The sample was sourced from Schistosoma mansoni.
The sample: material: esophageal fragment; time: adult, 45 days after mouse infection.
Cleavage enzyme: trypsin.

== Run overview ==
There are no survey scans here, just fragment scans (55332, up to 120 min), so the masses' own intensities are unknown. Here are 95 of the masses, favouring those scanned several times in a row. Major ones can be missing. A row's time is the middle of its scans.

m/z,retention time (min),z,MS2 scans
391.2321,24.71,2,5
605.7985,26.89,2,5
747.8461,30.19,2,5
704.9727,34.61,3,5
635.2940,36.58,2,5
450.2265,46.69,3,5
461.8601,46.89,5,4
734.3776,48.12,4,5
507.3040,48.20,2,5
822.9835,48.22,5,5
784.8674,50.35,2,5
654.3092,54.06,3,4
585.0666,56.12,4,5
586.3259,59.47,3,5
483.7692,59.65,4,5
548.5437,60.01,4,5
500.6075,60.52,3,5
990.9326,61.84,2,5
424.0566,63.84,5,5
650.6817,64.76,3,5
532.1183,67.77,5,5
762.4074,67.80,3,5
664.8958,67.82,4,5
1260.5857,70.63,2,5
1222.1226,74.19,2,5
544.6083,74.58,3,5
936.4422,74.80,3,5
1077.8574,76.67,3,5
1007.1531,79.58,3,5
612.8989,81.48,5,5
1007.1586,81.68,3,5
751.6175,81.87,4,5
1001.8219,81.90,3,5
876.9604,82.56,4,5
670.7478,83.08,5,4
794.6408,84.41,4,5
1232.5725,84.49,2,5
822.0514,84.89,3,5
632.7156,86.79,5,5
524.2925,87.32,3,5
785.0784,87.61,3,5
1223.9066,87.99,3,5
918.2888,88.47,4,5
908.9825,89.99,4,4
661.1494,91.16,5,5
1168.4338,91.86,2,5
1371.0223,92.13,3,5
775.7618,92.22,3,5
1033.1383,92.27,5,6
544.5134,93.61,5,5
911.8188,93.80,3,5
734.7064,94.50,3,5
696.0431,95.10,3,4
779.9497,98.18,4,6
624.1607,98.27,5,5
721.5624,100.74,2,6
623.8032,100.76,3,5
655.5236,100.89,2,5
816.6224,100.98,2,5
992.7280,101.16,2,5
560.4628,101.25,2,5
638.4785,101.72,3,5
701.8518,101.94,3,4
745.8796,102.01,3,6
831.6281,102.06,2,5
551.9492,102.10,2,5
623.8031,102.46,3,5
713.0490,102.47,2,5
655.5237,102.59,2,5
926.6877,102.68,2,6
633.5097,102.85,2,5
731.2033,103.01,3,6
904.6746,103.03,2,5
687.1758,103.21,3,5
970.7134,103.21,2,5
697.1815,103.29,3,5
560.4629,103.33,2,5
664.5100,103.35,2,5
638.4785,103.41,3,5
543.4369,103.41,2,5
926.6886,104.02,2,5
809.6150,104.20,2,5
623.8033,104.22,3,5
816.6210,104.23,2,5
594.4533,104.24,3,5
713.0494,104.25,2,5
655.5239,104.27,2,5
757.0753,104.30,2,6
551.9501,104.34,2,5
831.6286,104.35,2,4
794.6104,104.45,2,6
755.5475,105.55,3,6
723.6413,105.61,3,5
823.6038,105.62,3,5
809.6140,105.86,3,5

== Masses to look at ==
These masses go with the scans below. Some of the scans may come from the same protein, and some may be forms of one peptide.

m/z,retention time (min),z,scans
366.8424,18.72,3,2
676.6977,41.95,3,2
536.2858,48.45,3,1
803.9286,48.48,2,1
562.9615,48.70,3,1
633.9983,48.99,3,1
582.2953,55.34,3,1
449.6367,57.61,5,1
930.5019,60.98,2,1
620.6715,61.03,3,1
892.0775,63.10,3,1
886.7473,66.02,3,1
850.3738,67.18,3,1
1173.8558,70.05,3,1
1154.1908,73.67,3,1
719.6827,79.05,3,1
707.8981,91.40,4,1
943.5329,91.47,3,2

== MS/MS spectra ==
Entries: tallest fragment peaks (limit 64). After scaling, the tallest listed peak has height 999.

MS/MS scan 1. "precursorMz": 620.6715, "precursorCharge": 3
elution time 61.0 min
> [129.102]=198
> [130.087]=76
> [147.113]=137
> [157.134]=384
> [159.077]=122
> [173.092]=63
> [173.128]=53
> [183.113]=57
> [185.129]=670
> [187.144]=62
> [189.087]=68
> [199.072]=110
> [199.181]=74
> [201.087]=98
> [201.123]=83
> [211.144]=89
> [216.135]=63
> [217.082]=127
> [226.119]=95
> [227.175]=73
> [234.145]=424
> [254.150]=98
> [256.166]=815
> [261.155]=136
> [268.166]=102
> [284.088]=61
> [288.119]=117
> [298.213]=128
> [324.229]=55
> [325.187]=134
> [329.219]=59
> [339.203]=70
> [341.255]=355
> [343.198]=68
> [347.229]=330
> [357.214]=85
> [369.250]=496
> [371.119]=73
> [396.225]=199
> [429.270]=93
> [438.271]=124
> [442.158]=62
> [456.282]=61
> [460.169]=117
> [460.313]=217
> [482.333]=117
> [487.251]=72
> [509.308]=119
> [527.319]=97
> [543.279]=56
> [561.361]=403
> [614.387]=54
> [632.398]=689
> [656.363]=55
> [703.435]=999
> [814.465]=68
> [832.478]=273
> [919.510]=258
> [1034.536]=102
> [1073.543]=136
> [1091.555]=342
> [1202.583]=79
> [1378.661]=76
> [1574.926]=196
Matches: {"LAAIISAEGDSEAATLLSK": "99%"}
From: Prohibitin (A0A5K4FC32)
Fragment annotation: 129.102 -> y1-H2O | 130.087 -> y1-NH3 | 147.113 -> y1 | 157.134 -> a2 | 159.077 -> int SA | 173.092 -> int AT | 173.128 -> int IS-CO | 183.113 -> int IS-H2O | 185.129 -> b2 | 189.087 -> int SE-CO | 199.072 -> int SE-H2O | 199.181 -> int II-CO | 201.087 -> int AE | 201.123 -> int IS | 216.135 -> y2-H2O | 217.082 -> int SE | 227.175 -> int II | 234.145 -> y2 | 256.166 -> b3 | 288.119 -> int SAE | 298.213 -> int AII | 329.219 -> y3-H2O | 341.255 -> a4 | 347.229 -> y3 | 357.214 -> int AATL | 369.250 -> b4 | 460.313 -> y4 | 482.333 -> b5 | 561.361 -> y5 | 614.387 -> y6-H2O | 632.398 -> y6 | 703.435 -> y7 | 814.465 -> y8-H2O | 832.478 -> y8 | 919.510 -> y9 | 1034.536 -> y10 | 1073.543 -> y11-H2O | 1091.555 -> y11 | 1202.583 -> y12-H2O | 1378.661 -> y14

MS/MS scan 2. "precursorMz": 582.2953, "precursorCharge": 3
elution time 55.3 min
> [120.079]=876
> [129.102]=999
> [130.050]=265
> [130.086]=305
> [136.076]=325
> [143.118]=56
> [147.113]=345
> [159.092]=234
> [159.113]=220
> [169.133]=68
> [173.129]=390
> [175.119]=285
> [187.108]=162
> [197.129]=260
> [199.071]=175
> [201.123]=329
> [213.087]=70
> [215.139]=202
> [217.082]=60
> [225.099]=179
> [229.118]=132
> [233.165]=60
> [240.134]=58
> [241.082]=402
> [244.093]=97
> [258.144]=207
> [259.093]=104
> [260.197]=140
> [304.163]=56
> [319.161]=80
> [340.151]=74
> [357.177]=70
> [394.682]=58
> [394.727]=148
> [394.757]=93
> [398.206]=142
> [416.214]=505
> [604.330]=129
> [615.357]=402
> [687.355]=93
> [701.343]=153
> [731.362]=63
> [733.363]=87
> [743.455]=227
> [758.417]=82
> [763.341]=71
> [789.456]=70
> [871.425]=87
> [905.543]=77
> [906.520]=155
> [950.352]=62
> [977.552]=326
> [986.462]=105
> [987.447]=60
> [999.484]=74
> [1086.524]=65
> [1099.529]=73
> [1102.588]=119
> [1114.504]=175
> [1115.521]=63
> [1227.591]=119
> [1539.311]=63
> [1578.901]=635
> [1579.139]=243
Matches: {"[+42.0106]-SELDQLRQESEQLK": "99%"}
From: Guanine nucleotide-binding protein subunit beta (A0A3Q0KC86)
Fragment annotation: 129.102 -> y1-H2O | 130.050 -> b1 | 130.086 -> y1-NH3 | 147.113 -> y1 | 241.082 -> b2-H2O | 259.093 -> b2 | 260.197 -> y2 | 604.330 -> y5 | 687.355 -> y11 2+

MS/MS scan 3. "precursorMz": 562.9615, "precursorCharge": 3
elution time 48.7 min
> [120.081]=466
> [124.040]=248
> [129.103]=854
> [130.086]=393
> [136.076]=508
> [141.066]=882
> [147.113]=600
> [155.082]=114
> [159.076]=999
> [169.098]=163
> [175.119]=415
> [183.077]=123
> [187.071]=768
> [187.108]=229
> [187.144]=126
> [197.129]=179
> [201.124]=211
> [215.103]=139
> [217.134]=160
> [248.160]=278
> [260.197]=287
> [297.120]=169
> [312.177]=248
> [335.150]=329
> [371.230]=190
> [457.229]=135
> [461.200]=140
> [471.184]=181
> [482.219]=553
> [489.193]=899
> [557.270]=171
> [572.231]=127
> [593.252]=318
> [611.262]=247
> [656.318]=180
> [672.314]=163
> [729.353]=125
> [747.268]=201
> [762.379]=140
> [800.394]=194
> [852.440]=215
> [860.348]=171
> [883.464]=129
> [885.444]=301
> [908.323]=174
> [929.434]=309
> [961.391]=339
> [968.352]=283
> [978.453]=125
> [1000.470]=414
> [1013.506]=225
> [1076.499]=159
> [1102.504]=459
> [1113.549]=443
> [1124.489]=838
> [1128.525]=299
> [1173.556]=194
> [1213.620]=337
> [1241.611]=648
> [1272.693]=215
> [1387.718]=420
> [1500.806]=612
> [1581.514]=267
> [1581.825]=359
Matches: {"GELDQLRQETEQLK": "90%"}
From: a variant or close relative of Guanine nucleotide-binding protein subunit beta (A0A3Q0KC86)
Fragment annotation: 129.103 -> y1-H2O | 130.086 -> y1-NH3 | 147.113 -> y1 | 159.076 -> a2 | 187.071 -> b2 | 260.197 -> y2 | 371.230 -> y3-NH3 | 1272.693 -> y10 | 1387.718 -> y11 | 1500.806 -> y12
Probable second peptide in the scan: VDTGALDKYNPFEATAHGDTK (4+, m/z 563.27): 215.103 -> b2 | 248.160 -> y2 | 557.270 -> y5 | 729.353 -> y7 | 800.394 -> y8 | 929.434 -> y9 | 1076.499 -> y10 | 1173.556 -> y11

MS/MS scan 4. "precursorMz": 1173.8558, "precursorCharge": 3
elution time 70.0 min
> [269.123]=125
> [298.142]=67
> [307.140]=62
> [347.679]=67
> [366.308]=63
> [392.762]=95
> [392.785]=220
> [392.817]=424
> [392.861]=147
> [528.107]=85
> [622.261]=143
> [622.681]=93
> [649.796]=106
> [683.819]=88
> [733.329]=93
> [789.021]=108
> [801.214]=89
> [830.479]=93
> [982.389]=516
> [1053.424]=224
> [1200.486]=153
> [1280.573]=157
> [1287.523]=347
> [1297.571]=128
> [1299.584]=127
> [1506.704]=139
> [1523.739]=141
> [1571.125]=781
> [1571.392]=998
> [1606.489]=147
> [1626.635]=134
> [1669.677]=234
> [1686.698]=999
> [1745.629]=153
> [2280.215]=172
Matches: {"QTFPGHESDINAIIYFPNGMSFATGSDDATC[+57.0215]R": "90%"}
From: a variant or close relative of Guanine nucleotide-binding protein subunit beta (A0A3Q0KC86)
Fragment annotation: 269.123 -> int PNG | 622.261 -> y5 | 982.389 -> y9 | 1053.424 -> y10 | 1200.486 -> y11 | 1280.573 -> b12-NH3 | 1287.523 -> y12 | 1297.571 -> b12 | 1506.704 -> b14-NH3 | 1523.739 -> b14 | 1669.677 -> y16-NH3 | 1686.698 -> y16

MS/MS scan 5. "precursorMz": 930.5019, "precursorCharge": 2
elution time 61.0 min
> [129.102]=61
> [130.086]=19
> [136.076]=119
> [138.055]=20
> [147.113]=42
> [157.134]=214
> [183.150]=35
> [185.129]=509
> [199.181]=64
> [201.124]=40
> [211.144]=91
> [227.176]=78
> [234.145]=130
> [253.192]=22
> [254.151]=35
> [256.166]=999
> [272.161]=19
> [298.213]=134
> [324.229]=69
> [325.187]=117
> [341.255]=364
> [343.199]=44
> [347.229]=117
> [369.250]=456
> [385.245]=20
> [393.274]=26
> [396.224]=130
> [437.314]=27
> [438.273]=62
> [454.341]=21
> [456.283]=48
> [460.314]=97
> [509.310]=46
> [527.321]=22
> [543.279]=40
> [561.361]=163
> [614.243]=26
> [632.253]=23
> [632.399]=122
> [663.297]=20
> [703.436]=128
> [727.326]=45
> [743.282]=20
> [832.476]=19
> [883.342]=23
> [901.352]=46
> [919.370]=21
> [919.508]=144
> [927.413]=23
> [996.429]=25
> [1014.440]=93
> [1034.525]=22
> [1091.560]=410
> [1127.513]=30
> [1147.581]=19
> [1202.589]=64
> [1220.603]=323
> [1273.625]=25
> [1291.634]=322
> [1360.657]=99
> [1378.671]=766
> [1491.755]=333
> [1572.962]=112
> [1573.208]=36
Same neutral mass as scan 1, at another charge and at about the same time. Recurring here: that scan's y4, y5, y6, y7, y8, y9, y11 and y14.
Matches: {"LAAIISAEGDSEAATLLSK": "99%"}
From: Prohibitin (A0A5K4FC32)
Fragment annotation: 129.102 -> y1-H2O | 130.086 -> y1-NH3 | 147.113 -> y1 | 157.134 -> a2 | 185.129 -> b2 | 199.181 -> int II-CO | 201.124 -> int IS | 227.176 -> int II | 234.145 -> y2 | 254.151 -> int ISA-H2O | 256.166 -> b3 | 272.161 -> int ISA | 298.213 -> int AII | 341.255 -> a4 | 347.229 -> y3 | 369.250 -> b4 | 385.245 -> int AIIS | 460.314 -> y4 | 561.361 -> y5 | 632.399 -> y6 | 703.436 -> y7 | 832.476 -> y8 | 919.508 -> y9 | 1091.560 -> y11 | 1202.589 -> y12-H2O | 1220.603 -> y12 | 1273.625 -> y13-H2O | 1291.634 -> y13 | 1360.657 -> y14-H2O | 1378.671 -> y14 | 1491.755 -> y15

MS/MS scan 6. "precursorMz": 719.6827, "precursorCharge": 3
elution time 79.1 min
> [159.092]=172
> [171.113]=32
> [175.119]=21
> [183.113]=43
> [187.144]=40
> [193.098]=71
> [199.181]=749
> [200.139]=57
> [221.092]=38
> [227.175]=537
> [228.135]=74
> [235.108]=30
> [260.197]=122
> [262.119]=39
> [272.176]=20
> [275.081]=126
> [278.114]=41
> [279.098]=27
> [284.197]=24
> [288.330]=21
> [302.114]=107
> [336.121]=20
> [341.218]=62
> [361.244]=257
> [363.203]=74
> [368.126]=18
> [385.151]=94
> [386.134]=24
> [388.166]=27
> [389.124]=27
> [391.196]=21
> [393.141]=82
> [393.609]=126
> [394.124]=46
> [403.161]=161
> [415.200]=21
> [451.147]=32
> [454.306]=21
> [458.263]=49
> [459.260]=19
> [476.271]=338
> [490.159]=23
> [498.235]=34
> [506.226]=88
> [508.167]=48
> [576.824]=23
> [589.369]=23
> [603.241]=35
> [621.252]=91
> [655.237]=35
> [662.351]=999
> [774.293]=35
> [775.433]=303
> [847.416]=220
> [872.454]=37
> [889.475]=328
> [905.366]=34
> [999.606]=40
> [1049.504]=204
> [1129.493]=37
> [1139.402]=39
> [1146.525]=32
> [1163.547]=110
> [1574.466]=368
Matches: {"LLLGGYDDFNC[+57.0215]NIWDTLK": "99%"}
From: Guanine nucleotide-binding protein subunit beta (A0A3Q0KC86)
Fragment annotation: 159.092 -> immonium W | 171.113 -> int LG | 193.098 -> int GY-CO | 199.181 -> a2 | 200.139 -> int NI-CO | 221.092 -> int GY | 227.175 -> b2 | 228.135 -> int NI | 260.197 -> y2 | 262.119 -> int FN | 275.081 -> int NC[+57.0215] | 278.114 -> int GGY | 279.098 -> int YD | 284.197 -> int LLG | 302.114 -> int WD | 336.121 -> int GYD | 341.218 -> int LLGG | 361.244 -> y3 | 385.151 -> int WDT-H2O | 388.166 -> int C[+57.0215]NI | 389.124 -> int NC[+57.0215]N | 391.196 -> int LGGY | 393.141 -> int GGYD | 394.124 -> int YDD | 403.161 -> int WDT | 415.200 -> int IWD | 451.147 -> int GYDD | 454.306 -> b5 | 458.263 -> y4-H2O | 476.271 -> y4 | 662.351 -> y5 | 775.433 -> y6 | 847.416 -> b8 | 872.454 -> y7-NH3 | 889.475 -> y7 | 1049.504 -> y8 | 1146.525 -> y9-NH3 | 1163.547 -> y9

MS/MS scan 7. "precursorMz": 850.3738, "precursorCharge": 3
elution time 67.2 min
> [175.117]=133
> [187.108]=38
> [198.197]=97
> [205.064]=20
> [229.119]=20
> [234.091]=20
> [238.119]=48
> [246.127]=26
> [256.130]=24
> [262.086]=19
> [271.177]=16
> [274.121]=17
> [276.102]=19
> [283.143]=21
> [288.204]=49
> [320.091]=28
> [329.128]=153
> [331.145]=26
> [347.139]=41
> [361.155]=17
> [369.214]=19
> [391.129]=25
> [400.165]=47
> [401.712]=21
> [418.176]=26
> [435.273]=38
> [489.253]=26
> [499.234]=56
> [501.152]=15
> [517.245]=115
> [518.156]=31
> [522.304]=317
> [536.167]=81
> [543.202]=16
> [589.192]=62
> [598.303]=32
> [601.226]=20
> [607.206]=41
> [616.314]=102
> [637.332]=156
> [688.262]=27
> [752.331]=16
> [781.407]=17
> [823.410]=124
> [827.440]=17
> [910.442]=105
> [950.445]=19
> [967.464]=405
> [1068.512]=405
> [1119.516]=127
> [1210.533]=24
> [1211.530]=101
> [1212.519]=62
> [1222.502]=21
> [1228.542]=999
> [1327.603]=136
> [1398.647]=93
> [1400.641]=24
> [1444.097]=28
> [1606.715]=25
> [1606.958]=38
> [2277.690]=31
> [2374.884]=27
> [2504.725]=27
Matches: {"VSC[+57.0215]LGVSEDGM[+15.9949]AVC[+57.0215]TGSWDSFLR": "99%"}
From: Guanine nucleotide-binding protein subunit beta (A0A3Q0KC86)
Fragment annotation: 175.117 -> y1 | 187.108 -> b2 | 205.064 -> int GM[+15.9949] | 234.091 -> int C[+57.0215]T-CO | 246.127 -> int C[+57.0215]L-CO | 262.086 -> int C[+57.0215]T | 271.177 -> y2-NH3 | 274.121 -> int C[+57.0215]L | 276.102 -> int GM[+15.9949]A | 288.204 -> y2 | 320.091 -> int DGM[+15.9949] | 329.128 -> b3-H2O | 331.145 -> int C[+57.0215]LG | 347.139 -> b3 | 361.155 -> int SC[+57.0215]L | 391.129 -> int DGM[+15.9949]A | 418.176 -> int SC[+57.0215]LG | 435.273 -> y3 | 489.253 -> a5 | 499.234 -> b5-H2O | 517.245 -> b5 | 522.304 -> y4 | 598.303 -> b6-H2O | 616.314 -> b6 | 637.332 -> y5 | 823.410 -> y6 | 910.442 -> y7 | 950.445 -> y8-NH3 | 967.464 -> y8 | 1068.512 -> y9 | 1210.533 -> y10-H2O | 1222.502 -> b12 | 1228.542 -> y10 | 1327.603 -> y11 | 1398.647 -> y12

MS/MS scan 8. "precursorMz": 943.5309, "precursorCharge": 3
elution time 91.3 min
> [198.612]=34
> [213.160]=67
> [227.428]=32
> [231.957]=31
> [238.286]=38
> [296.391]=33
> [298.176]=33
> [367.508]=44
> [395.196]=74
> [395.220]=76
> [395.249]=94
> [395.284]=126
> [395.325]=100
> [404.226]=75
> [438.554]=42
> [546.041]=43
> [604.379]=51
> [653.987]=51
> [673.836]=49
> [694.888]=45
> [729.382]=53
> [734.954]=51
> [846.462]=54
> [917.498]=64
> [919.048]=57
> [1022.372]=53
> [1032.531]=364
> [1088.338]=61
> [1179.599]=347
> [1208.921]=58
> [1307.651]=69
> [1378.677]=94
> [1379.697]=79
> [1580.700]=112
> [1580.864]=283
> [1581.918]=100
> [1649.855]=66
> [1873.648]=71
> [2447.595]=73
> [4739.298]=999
Matches: {"VLPSITTEVLKAVVAQFDASELITQR": "90%"}
From: Prohibitin (A0A5K4FC32)
Fragment annotation: 213.160 -> b2 | 298.176 -> int LPS | 404.226 -> y3 | 846.462 -> y7 | 917.498 -> y8 | 1032.531 -> y9 | 1179.599 -> y10 | 1307.651 -> y11 | 1378.677 -> y12

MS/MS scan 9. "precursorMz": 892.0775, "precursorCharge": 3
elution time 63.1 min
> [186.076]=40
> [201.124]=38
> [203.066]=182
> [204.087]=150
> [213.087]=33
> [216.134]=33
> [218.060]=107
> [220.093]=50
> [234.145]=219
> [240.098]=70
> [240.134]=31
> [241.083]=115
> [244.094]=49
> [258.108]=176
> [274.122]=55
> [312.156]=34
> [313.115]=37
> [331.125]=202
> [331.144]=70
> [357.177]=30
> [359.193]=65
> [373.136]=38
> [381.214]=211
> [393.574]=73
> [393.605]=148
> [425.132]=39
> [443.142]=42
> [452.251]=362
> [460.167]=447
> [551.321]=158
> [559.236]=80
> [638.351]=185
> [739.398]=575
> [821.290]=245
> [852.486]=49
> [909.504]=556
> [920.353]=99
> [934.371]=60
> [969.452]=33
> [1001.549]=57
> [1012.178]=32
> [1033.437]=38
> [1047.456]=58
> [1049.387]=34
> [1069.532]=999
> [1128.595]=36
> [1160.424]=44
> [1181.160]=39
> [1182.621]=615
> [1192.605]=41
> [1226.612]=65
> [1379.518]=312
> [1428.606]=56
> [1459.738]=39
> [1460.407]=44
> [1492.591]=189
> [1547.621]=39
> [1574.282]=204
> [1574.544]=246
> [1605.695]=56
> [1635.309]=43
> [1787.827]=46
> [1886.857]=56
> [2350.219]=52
Matches: {"SDQEVGM[+15.9949]YSHDNIIC[+57.0215]GITSVAFSK": "99%"}
From: a variant or close relative of Guanine nucleotide-binding protein subunit beta (A0A3Q0KC86)
Fragment annotation: 203.066 -> b2 | 216.134 -> y2-H2O | 218.060 -> int C[+57.0215]G | 234.145 -> y2 | 240.098 -> int QE-H2O | 244.094 -> int DQ | 258.108 -> int QE | 274.122 -> int IC[+57.0215] | 313.115 -> b3-H2O | 331.125 -> b3 | 331.144 -> int IC[+57.0215]G | 357.177 -> int QEV | 359.193 -> int GITS | 373.136 -> int DQE | 381.214 -> y3 | 443.142 -> b4-NH3 | 452.251 -> y4 | 460.167 -> b4 | 551.321 -> y5 | 559.236 -> b5 | 638.351 -> y6 | 739.398 -> y7 | 852.486 -> y8 | 909.504 -> y9 | 1069.532 -> y10 | 1182.621 -> y11 | 1379.518 -> b12 | 1428.606 -> b13-CH4SO | 1492.591 -> b13 | 1605.695 -> b14

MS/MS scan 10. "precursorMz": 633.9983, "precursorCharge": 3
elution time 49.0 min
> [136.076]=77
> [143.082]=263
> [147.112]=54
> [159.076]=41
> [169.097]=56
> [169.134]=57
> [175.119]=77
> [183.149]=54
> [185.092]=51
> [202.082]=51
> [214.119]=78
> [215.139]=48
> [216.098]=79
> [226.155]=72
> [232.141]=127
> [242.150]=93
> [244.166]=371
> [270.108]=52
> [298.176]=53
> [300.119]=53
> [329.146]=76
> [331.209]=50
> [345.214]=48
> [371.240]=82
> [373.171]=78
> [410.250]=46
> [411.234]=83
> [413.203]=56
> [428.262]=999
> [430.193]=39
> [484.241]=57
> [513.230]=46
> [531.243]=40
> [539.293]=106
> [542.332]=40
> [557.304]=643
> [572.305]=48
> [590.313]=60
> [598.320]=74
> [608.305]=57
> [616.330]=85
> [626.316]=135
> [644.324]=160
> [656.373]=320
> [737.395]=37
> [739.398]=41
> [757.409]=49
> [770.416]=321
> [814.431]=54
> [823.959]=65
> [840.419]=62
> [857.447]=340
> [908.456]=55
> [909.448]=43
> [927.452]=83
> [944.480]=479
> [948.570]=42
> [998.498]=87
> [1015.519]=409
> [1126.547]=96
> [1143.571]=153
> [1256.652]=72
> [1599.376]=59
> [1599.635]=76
Matches: {"AAADTTLLQASSNVEPVGR": "99%"}
From: Guanine nucleotide-binding protein subunit beta (A0A3Q0KC86)
Fragment annotation: 143.082 -> b2 | 159.076 -> int AS | 175.119 -> y1 | 202.082 -> int SN | 214.119 -> b3 | 215.139 -> int TL | 232.141 -> y2 | 242.150 -> int LQ | 329.146 -> b4 | 331.209 -> y3 | 410.250 -> y4-H2O | 411.234 -> y4-NH3 | 428.262 -> y4 | 430.193 -> b5 | 513.230 -> b6-H2O | 531.243 -> b6 | 539.293 -> y5-H2O | 557.304 -> y5 | 616.330 -> a7 | 626.316 -> b7-H2O | 644.324 -> b7 | 656.373 -> y6 | 739.398 -> b8-H2O | 757.409 -> b8 | 770.416 -> y7 | 840.419 -> y8-NH3 | 857.447 -> y8 | 927.452 -> y9-NH3 | 944.480 -> y9 | 998.498 -> y10-NH3 | 1015.519 -> y10 | 1126.547 -> y11-NH3 | 1143.571 -> y11 | 1256.652 -> y12

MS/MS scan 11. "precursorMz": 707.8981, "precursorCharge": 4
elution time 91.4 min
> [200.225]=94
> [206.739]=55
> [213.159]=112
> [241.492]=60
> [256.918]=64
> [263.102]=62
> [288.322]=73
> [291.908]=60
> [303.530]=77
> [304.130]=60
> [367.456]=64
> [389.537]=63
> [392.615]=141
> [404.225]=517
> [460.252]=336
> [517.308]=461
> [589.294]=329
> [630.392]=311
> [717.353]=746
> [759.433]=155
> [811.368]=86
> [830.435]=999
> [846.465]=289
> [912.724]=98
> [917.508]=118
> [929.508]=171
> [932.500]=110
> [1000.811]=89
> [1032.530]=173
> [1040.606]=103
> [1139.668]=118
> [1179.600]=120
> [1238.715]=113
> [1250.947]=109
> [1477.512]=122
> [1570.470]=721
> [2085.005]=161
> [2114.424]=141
Same neutral mass as scan 8, at another charge and at about the same time. Recurring here: scan 8's b2, y3, y7, y8, y9 and y10.
Matches: {"VLPSITTEVLKAVVAQFDASELITQR": "90%"}
From: Prohibitin (A0A5K4FC32)
Fragment annotation: 213.159 -> b2 | 404.225 -> y3 | 517.308 -> y4 | 630.392 -> y5 | 759.433 -> y6 | 846.465 -> y7 | 917.508 -> y8 | 1032.530 -> y9 | 1179.600 -> y10

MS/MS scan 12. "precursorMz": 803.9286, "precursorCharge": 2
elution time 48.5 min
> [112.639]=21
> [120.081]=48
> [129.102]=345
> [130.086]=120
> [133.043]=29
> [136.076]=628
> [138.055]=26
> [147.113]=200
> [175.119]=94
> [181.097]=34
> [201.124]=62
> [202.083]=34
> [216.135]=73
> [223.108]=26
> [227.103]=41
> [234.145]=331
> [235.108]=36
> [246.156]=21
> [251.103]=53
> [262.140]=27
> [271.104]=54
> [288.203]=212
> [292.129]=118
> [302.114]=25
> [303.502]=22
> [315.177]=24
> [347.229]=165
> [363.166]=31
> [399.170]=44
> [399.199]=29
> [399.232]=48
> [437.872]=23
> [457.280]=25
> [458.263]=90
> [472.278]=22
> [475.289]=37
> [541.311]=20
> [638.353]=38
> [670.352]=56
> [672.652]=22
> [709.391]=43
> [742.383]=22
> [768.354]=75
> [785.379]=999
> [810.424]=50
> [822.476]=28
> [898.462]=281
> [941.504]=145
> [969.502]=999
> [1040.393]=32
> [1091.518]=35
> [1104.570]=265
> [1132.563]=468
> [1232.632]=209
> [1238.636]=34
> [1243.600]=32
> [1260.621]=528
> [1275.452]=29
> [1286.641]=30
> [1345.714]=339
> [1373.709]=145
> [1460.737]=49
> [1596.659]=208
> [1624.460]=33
Matches: {"RIEAAEDIAYQLSK": "99%"}
From: Prohibitin (A0A5K4FC32)
Fragment annotation: 129.102 -> y1-H2O | 130.086 -> y1-NH3 | 136.076 -> immonium Y | 147.113 -> y1 | 201.124 -> int LS | 216.135 -> y2-H2O | 234.145 -> y2 | 235.108 -> int AY | 292.129 -> int YQ | 347.229 -> y3 | 363.166 -> int AYQ | 399.232 -> b3 | 457.280 -> y4-H2O | 458.263 -> y4-NH3 | 475.289 -> y4 | 541.311 -> b5 | 638.353 -> y5 | 670.352 -> b6 | 709.391 -> y6 | 768.354 -> b7-NH3 | 785.379 -> b7 | 822.476 -> y7 | 898.462 -> b8 | 941.504 -> a9 | 969.502 -> b9 | 1104.570 -> a10 | 1132.563 -> b10 | 1232.632 -> a11 | 1243.600 -> b11-NH3 | 1260.621 -> b11 | 1345.714 -> a12 | 1373.709 -> b12 | 1460.737 -> b13

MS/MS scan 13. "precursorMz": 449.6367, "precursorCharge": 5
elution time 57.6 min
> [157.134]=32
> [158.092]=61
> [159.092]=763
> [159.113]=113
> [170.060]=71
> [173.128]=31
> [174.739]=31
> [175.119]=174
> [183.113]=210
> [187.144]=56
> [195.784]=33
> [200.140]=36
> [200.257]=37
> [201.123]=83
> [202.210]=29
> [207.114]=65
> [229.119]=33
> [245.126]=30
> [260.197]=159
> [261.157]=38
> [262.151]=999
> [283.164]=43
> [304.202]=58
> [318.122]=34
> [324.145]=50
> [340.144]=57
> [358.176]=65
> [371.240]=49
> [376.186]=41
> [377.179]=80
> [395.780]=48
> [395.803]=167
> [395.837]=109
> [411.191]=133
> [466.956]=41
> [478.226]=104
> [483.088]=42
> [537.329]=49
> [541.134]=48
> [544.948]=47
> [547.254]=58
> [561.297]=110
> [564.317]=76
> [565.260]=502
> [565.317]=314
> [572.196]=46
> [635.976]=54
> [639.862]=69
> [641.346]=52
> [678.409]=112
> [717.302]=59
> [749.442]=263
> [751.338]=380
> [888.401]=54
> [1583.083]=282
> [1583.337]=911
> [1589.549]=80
Matches: {"TLRGHLAKIYAMHWSTDSR with an M+1 precursor": "99%"}
From: Guanine nucleotide-binding protein subunit beta (A0A3Q0KC86)
Fragment annotation: 158.092 -> y1-NH3 | 159.092 -> immonium W | 175.119 -> y1 | 187.144 -> a2 | 200.140 -> int AK | 245.126 -> y2-NH3 | 262.151 -> y2 | 283.164 -> b5 2+ | 324.145 -> int HW | 340.144 -> int AMH | 371.240 -> b3 | 377.179 -> y3 | 478.226 -> y4 | 537.329 -> a5 | 547.254 -> y5-H2O | 565.260 -> y5 | 565.317 -> b5 | 678.409 -> b6 | 749.442 -> b7 | 751.338 -> y6 | 888.401 -> y7

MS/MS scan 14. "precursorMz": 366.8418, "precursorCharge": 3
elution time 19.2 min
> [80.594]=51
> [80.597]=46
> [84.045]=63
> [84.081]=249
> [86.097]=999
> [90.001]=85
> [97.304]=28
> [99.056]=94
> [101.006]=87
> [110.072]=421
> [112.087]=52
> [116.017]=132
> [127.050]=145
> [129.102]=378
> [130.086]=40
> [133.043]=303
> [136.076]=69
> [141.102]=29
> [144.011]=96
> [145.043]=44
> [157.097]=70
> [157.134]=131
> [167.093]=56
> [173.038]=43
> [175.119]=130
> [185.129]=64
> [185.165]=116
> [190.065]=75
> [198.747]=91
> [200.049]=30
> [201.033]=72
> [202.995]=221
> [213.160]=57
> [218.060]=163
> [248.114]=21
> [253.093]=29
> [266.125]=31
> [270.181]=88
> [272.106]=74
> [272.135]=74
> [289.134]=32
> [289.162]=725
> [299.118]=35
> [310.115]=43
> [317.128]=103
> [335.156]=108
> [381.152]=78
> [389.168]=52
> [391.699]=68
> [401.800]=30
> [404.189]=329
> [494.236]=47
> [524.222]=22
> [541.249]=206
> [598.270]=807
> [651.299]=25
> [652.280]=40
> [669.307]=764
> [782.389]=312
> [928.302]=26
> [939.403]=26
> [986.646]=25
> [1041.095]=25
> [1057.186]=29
Matches: {"C[+57.0215]GVLAGHDNR": "99%"}
From: a variant or close relative of Guanine nucleotide-binding protein subunit beta (A0A3Q0KC86)
Fragment annotation: 86.097 -> immonium L/I | 110.072 -> immonium H | 112.087 -> immonium R-NH3 | 129.102 -> int GV-CO | 133.043 -> a1 | 157.097 -> int GV | 157.134 -> int LA-CO | 175.119 -> y1 | 185.129 -> int LA | 185.165 -> int VL-CO | 190.065 -> a2 | 200.049 -> b2-H2O | 213.160 -> int VL | 218.060 -> b2 | 253.093 -> int HD | 266.125 -> int AGH | 270.181 -> int GVL | 272.135 -> y2-NH3 | 289.134 -> a3 | 289.162 -> y2 | 299.118 -> b3-H2O | 310.115 -> int GHD | 317.128 -> b3 | 335.156 -> y6 2+ | 381.152 -> int AGHD | 391.699 -> y7 2+ | 404.189 -> y3 | 524.222 -> y4-NH3 | 541.249 -> y4 | 598.270 -> y5 | 651.299 -> y6-H2O | 652.280 -> y6-NH3 | 669.307 -> y6 | 782.389 -> y7

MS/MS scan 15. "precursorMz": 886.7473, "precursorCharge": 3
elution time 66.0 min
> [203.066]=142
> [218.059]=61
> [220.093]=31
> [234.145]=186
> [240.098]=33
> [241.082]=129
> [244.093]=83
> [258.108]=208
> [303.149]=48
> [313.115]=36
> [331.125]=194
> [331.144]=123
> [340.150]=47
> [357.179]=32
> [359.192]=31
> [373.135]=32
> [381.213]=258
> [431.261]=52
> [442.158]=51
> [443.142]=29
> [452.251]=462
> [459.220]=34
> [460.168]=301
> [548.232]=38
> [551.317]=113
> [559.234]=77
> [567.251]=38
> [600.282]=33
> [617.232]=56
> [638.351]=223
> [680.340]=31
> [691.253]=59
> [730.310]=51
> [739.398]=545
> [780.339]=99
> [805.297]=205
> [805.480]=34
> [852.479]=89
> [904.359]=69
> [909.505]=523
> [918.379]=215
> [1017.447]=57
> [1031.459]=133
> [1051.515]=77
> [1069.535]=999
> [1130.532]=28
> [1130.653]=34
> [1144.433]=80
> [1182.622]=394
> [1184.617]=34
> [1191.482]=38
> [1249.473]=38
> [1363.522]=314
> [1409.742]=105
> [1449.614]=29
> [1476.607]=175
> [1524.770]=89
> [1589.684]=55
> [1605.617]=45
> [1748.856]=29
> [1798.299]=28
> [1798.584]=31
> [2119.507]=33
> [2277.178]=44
Relative to scan 9, this peptide measures about 15.99 Da lighter. Recurring here: scan 9's y4, y5, y6, y7, y8, y9, y10 and y11. Moved by the same mass: scan 9's b12 to 1363.522, b13 to 1476.607, b14 to 1589.684.
Matches: {"SDQEVGMYSHDNIIC[+57.0215]GITSVAFSK": "99%"}
From: a variant or close relative of Guanine nucleotide-binding protein subunit beta (A0A3Q0KC86)
Fragment annotation: 203.066 -> b2 | 218.059 -> int C[+57.0215]G | 234.145 -> y2 | 240.098 -> int QE-H2O | 244.093 -> int DQ | 258.108 -> int QE | 313.115 -> b3-H2O | 331.125 -> b3 | 331.144 -> int IC[+57.0215]G | 357.179 -> int QEV | 359.192 -> int GITS | 373.135 -> int DQE | 381.213 -> y3 | 442.158 -> b4-H2O | 443.142 -> b4-NH3 | 452.251 -> y4 | 460.168 -> b4 | 551.317 -> y5 | 559.234 -> b5 | 638.351 -> y6 | 739.398 -> y7 | 852.479 -> y8 | 909.505 -> y9 | 1051.515 -> y10-H2O | 1069.535 -> y10 | 1182.622 -> y11 | 1249.473 -> b11 | 1363.522 -> b12 | 1409.742 -> y13 | 1476.607 -> b13 | 1524.770 -> y14 | 1589.684 -> b14 | 1748.856 -> y16

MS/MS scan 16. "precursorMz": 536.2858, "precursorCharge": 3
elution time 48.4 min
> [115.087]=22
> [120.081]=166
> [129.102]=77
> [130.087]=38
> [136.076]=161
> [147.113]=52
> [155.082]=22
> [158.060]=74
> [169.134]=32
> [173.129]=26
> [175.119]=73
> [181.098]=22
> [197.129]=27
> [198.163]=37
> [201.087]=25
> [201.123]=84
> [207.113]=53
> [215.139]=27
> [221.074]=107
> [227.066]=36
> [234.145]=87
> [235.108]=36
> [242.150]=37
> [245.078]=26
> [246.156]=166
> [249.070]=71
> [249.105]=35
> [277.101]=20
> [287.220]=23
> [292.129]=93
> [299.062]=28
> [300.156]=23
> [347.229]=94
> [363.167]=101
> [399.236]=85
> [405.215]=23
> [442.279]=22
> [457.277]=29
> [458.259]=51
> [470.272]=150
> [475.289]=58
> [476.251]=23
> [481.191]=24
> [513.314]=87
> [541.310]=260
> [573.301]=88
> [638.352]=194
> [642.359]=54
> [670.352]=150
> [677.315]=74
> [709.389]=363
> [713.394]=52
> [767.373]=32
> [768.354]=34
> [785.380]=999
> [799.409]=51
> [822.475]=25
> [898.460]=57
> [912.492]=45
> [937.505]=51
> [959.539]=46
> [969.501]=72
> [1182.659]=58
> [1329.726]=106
Same neutral mass as scan 12, in a different charge state and at about the same time. Recurring here: scan 12's b9, y1, y2, y3, y4, y5, y6 and y7.
Matches: {"RIEAAEDIAYQLSK": "99%"}
From: Prohibitin (A0A5K4FC32)
Fragment annotation: 129.102 -> y1-H2O | 130.087 -> y1-NH3 | 136.076 -> immonium Y | 147.113 -> y1 | 173.129 -> int LS-CO | 201.087 -> int EA | 201.123 -> int LS | 207.113 -> int AY-CO | 227.066 -> int ED-H2O | 234.145 -> y2 | 235.108 -> int AY | 242.150 -> int QL | 245.078 -> int ED | 292.129 -> int YQ | 300.156 -> int DIA | 347.229 -> y3 | 363.167 -> int AYQ | 399.236 -> b3 | 405.215 -> int YQL | 442.279 -> a4 | 457.277 -> y4-H2O | 458.259 -> y4-NH3 | 470.272 -> b4 | 475.289 -> y4 | 476.251 -> b9-H2O 2+ | 513.314 -> a5 | 541.310 -> b5 | 638.352 -> y5 | 642.359 -> a6 | 670.352 -> b6 | 709.389 -> y6 | 767.373 -> b7-H2O | 768.354 -> b7-NH3 | 785.380 -> b7 | 822.475 -> y7 | 898.460 -> b8 | 937.505 -> y8 | 969.501 -> b9

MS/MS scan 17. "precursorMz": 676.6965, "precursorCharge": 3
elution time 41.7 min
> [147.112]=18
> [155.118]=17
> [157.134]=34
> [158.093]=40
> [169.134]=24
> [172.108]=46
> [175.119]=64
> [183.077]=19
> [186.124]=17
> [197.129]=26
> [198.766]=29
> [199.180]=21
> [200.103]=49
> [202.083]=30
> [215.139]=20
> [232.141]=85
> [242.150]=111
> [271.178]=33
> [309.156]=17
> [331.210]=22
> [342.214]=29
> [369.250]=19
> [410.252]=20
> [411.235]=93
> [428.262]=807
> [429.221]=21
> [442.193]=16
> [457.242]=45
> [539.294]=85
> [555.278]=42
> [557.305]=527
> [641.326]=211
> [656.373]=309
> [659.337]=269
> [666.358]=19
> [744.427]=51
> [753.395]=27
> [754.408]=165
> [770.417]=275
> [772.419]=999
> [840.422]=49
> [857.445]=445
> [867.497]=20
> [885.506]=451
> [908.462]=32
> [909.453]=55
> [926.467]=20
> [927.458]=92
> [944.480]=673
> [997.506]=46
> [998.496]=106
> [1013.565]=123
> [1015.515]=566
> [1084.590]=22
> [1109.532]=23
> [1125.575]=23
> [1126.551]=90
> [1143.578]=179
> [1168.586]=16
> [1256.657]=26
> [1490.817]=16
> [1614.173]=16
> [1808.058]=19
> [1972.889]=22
Compared with scan 10, the neutral mass is about 128.09 Da heavier. Shared peaks include that scan's y5, y6, y7, y8, y9, y10, y11 and y12. Moved by the same mass: scan 10's b2 to 271.178 (b3 here), b3 to 342.214 (b4 here), b4 to 457.242 (b5 here), b6 to 659.337 (b7 here), b7 to 772.419 (b8 here).
Matches: {"KAAADTTLLQASSNVEPVGR": "99%"}
From: Guanine nucleotide-binding protein subunit beta (A0A3Q0KC86)
Fragment annotation: 158.093 -> y1-NH3 | 169.134 -> int PV-CO | 172.108 -> int QA-CO | 175.119 -> y1 | 197.129 -> int PV | 200.103 -> int QA | 202.083 -> int SN | 215.139 -> int TL | 232.141 -> y2 | 242.150 -> int LQ | 271.178 -> b3 | 331.210 -> y3 | 342.214 -> b4 | 410.252 -> y4-H2O | 411.235 -> y4-NH3 | 428.262 -> y4 | 457.242 -> b5 | 539.294 -> y5-H2O | 557.305 -> y5 | 641.326 -> b7-H2O | 656.373 -> y6 | 659.337 -> b7 | 744.427 -> a8 | 753.395 -> y7-NH3 | 754.408 -> b8-H2O | 770.417 -> y7 | 772.419 -> b8 | 840.422 -> y8-NH3 | 857.445 -> y8 | 867.497 -> b9-H2O | 885.506 -> b9 | 926.467 -> y9-H2O | 927.458 -> y9-NH3 | 944.480 -> y9 | 997.506 -> y10-H2O | 998.496 -> y10-NH3 | 1013.565 -> b10 | 1015.515 -> y10 | 1084.590 -> b11 | 1125.575 -> y11-H2O | 1126.551 -> y11-NH3 | 1143.578 -> y11 | 1256.657 -> y12

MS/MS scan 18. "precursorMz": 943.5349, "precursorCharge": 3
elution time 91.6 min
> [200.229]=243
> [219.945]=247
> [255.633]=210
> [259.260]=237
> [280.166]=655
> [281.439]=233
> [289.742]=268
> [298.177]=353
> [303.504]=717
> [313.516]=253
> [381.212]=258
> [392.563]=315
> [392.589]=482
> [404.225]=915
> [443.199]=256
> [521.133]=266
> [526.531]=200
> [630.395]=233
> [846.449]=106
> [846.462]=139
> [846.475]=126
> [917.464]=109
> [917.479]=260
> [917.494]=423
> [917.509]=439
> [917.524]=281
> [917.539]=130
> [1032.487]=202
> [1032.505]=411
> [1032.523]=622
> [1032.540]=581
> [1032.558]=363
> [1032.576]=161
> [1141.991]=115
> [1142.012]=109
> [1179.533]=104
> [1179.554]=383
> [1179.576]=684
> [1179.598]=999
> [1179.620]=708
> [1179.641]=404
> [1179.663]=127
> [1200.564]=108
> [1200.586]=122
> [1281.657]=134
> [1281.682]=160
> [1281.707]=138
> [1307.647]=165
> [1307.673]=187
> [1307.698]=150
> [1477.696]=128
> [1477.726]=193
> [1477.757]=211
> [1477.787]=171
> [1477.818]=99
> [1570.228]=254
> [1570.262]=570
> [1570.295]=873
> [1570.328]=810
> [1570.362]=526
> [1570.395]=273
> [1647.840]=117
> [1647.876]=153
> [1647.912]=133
Same precursor as scan 8 and at about the same time. Shared peaks include scan 8's y3, y7, y8, y9, y10 and y11.
Matches: {"VLPSITTEVLKAVVAQFDASELITQR": "90%"}
From: Prohibitin (A0A5K4FC32)
Fragment annotation: 404.225 -> y3 | 630.395 -> y5 | 846.462 -> y7 | 917.509 -> y8 | 1032.540 -> y9 | 1179.598 -> y10 | 1307.647 -> y11 | 1477.757 -> y13 | 1647.876 -> y15

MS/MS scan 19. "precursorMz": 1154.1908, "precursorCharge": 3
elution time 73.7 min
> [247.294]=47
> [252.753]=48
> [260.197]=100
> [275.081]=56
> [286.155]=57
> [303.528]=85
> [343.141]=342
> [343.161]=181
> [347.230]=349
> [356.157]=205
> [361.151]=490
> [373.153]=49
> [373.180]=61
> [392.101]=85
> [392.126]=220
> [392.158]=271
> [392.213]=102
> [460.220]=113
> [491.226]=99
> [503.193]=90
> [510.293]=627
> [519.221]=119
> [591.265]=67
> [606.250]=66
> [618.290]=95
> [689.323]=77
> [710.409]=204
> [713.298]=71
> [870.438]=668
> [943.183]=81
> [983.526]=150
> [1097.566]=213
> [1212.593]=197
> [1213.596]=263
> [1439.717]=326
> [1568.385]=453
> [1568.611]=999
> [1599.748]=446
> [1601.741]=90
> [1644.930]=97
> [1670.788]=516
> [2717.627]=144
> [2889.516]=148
Matches: {"SSWVMTC[+57.0215]AYSPSGNYVAC[+57.0215]GGLDNIC[+57.0215]SIYSLK": "90%"}
From: a variant or close relative of Guanine nucleotide-binding protein subunit beta (A0A3Q0KC86)
Fragment annotation: 260.197 -> y2 | 275.081 -> int C[+57.0215]GG | 286.155 -> int WV | 343.141 -> b3-H2O | 343.161 -> int LDN | 347.230 -> y3 | 356.157 -> int PSGN | 361.151 -> b3 | 460.220 -> b4 | 503.193 -> int DNIC[+57.0215] | 510.293 -> y4 | 519.221 -> int PSGNY | 591.265 -> b5 | 618.290 -> int PSGNYV | 710.409 -> y6 | 870.438 -> y7 | 983.526 -> y8 | 1097.566 -> y9 | 1212.593 -> y10 | 1213.596 -> y10 iso1 | 1439.717 -> y13 | 1599.748 -> y14 | 1670.788 -> y15

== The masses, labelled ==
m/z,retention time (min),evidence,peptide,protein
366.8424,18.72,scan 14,C[+57.0215]GVLAGHDNR,a variant or close relative of Guanine nucleotide-binding protein subunit beta (A0A3Q0KC86)
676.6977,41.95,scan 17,KAAADTTLLQASSNVEPVGR,Guanine nucleotide-binding protein subunit beta (A0A3Q0KC86)
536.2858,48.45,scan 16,RIEAAEDIAYQLSK,Prohibitin (A0A5K4FC32)
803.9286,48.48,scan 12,RIEAAEDIAYQLSK,Prohibitin (A0A5K4FC32)
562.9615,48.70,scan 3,GELDQLRQETEQLK,a variant or close relative of Guanine nucleotide-binding protein subunit beta (A0A3Q0KC86)
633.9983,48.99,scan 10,AAADTTLLQASSNVEPVGR,Guanine nucleotide-binding protein subunit beta (A0A3Q0KC86)
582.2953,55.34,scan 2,[+42.0106]-SELDQLRQESEQLK,Guanine nucleotide-binding protein subunit beta (A0A3Q0KC86)
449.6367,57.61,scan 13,TLRGHLAKIYAMHWSTDSR with an M+1 precursor,Guanine nucleotide-binding protein subunit beta (A0A3Q0KC86)
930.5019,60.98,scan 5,LAAIISAEGDSEAATLLSK,Prohibitin (A0A5K4FC32)
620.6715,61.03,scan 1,LAAIISAEGDSEAATLLSK,Prohibitin (A0A5K4FC32)
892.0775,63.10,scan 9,SDQEVGM[+15.9949]YSHDNIIC[+57.0215]GITSVAFSK,a variant or close relative of Guanine nucleotide-binding protein subunit beta (A0A3Q0KC86)
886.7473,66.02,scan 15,SDQEVGMYSHDNIIC[+57.0215]GITSVAFSK,a variant or close relative of Guanine nucleotide-binding protein subunit beta (A0A3Q0KC86)
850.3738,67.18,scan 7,VSC[+57.0215]LGVSEDGM[+15.9949]AVC[+57.0215]TGSWDSFLR,Guanine nucleotide-binding protein subunit beta (A0A3Q0KC86)
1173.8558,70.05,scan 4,QTFPGHESDINAIIYFPNGMSFATGSDDATC[+57.0215]R,a variant or close relative of Guanine nucleotide-binding protein subunit beta (A0A3Q0KC86)
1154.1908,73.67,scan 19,SSWVMTC[+57.0215]AYSPSGNYVAC[+57.0215]GGLDNIC[+57.0215]SIYSLK,a variant or close relative of Guanine nucleotide-binding protein subunit beta (A0A3Q0KC86)
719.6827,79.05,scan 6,LLLGGYDDFNC[+57.0215]NIWDTLK,Guanine nucleotide-binding protein subunit beta (A0A3Q0KC86)
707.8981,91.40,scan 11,VLPSITTEVLKAVVAQFDASELITQR,Prohibitin (A0A5K4FC32)
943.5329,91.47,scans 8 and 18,VLPSITTEVLKAVVAQFDASELITQR,Prohibitin (A0A5K4FC32)

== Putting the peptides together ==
- Scans 1, 5, 8, 11, 12, 16 and 18: 3 peptides of Prohibitin (A0A5K4FC32). These scans cover residues 118-143, 208-226 and 240-253 of its 274 residues.
- Scans 2, 3, 4, 6, 7, 9, 10, 13, 14, 15, 17 and 19: 11 peptides of Guanine nucleotide-binding protein subunit beta (A0A3Q0KC86) or of its close relatives.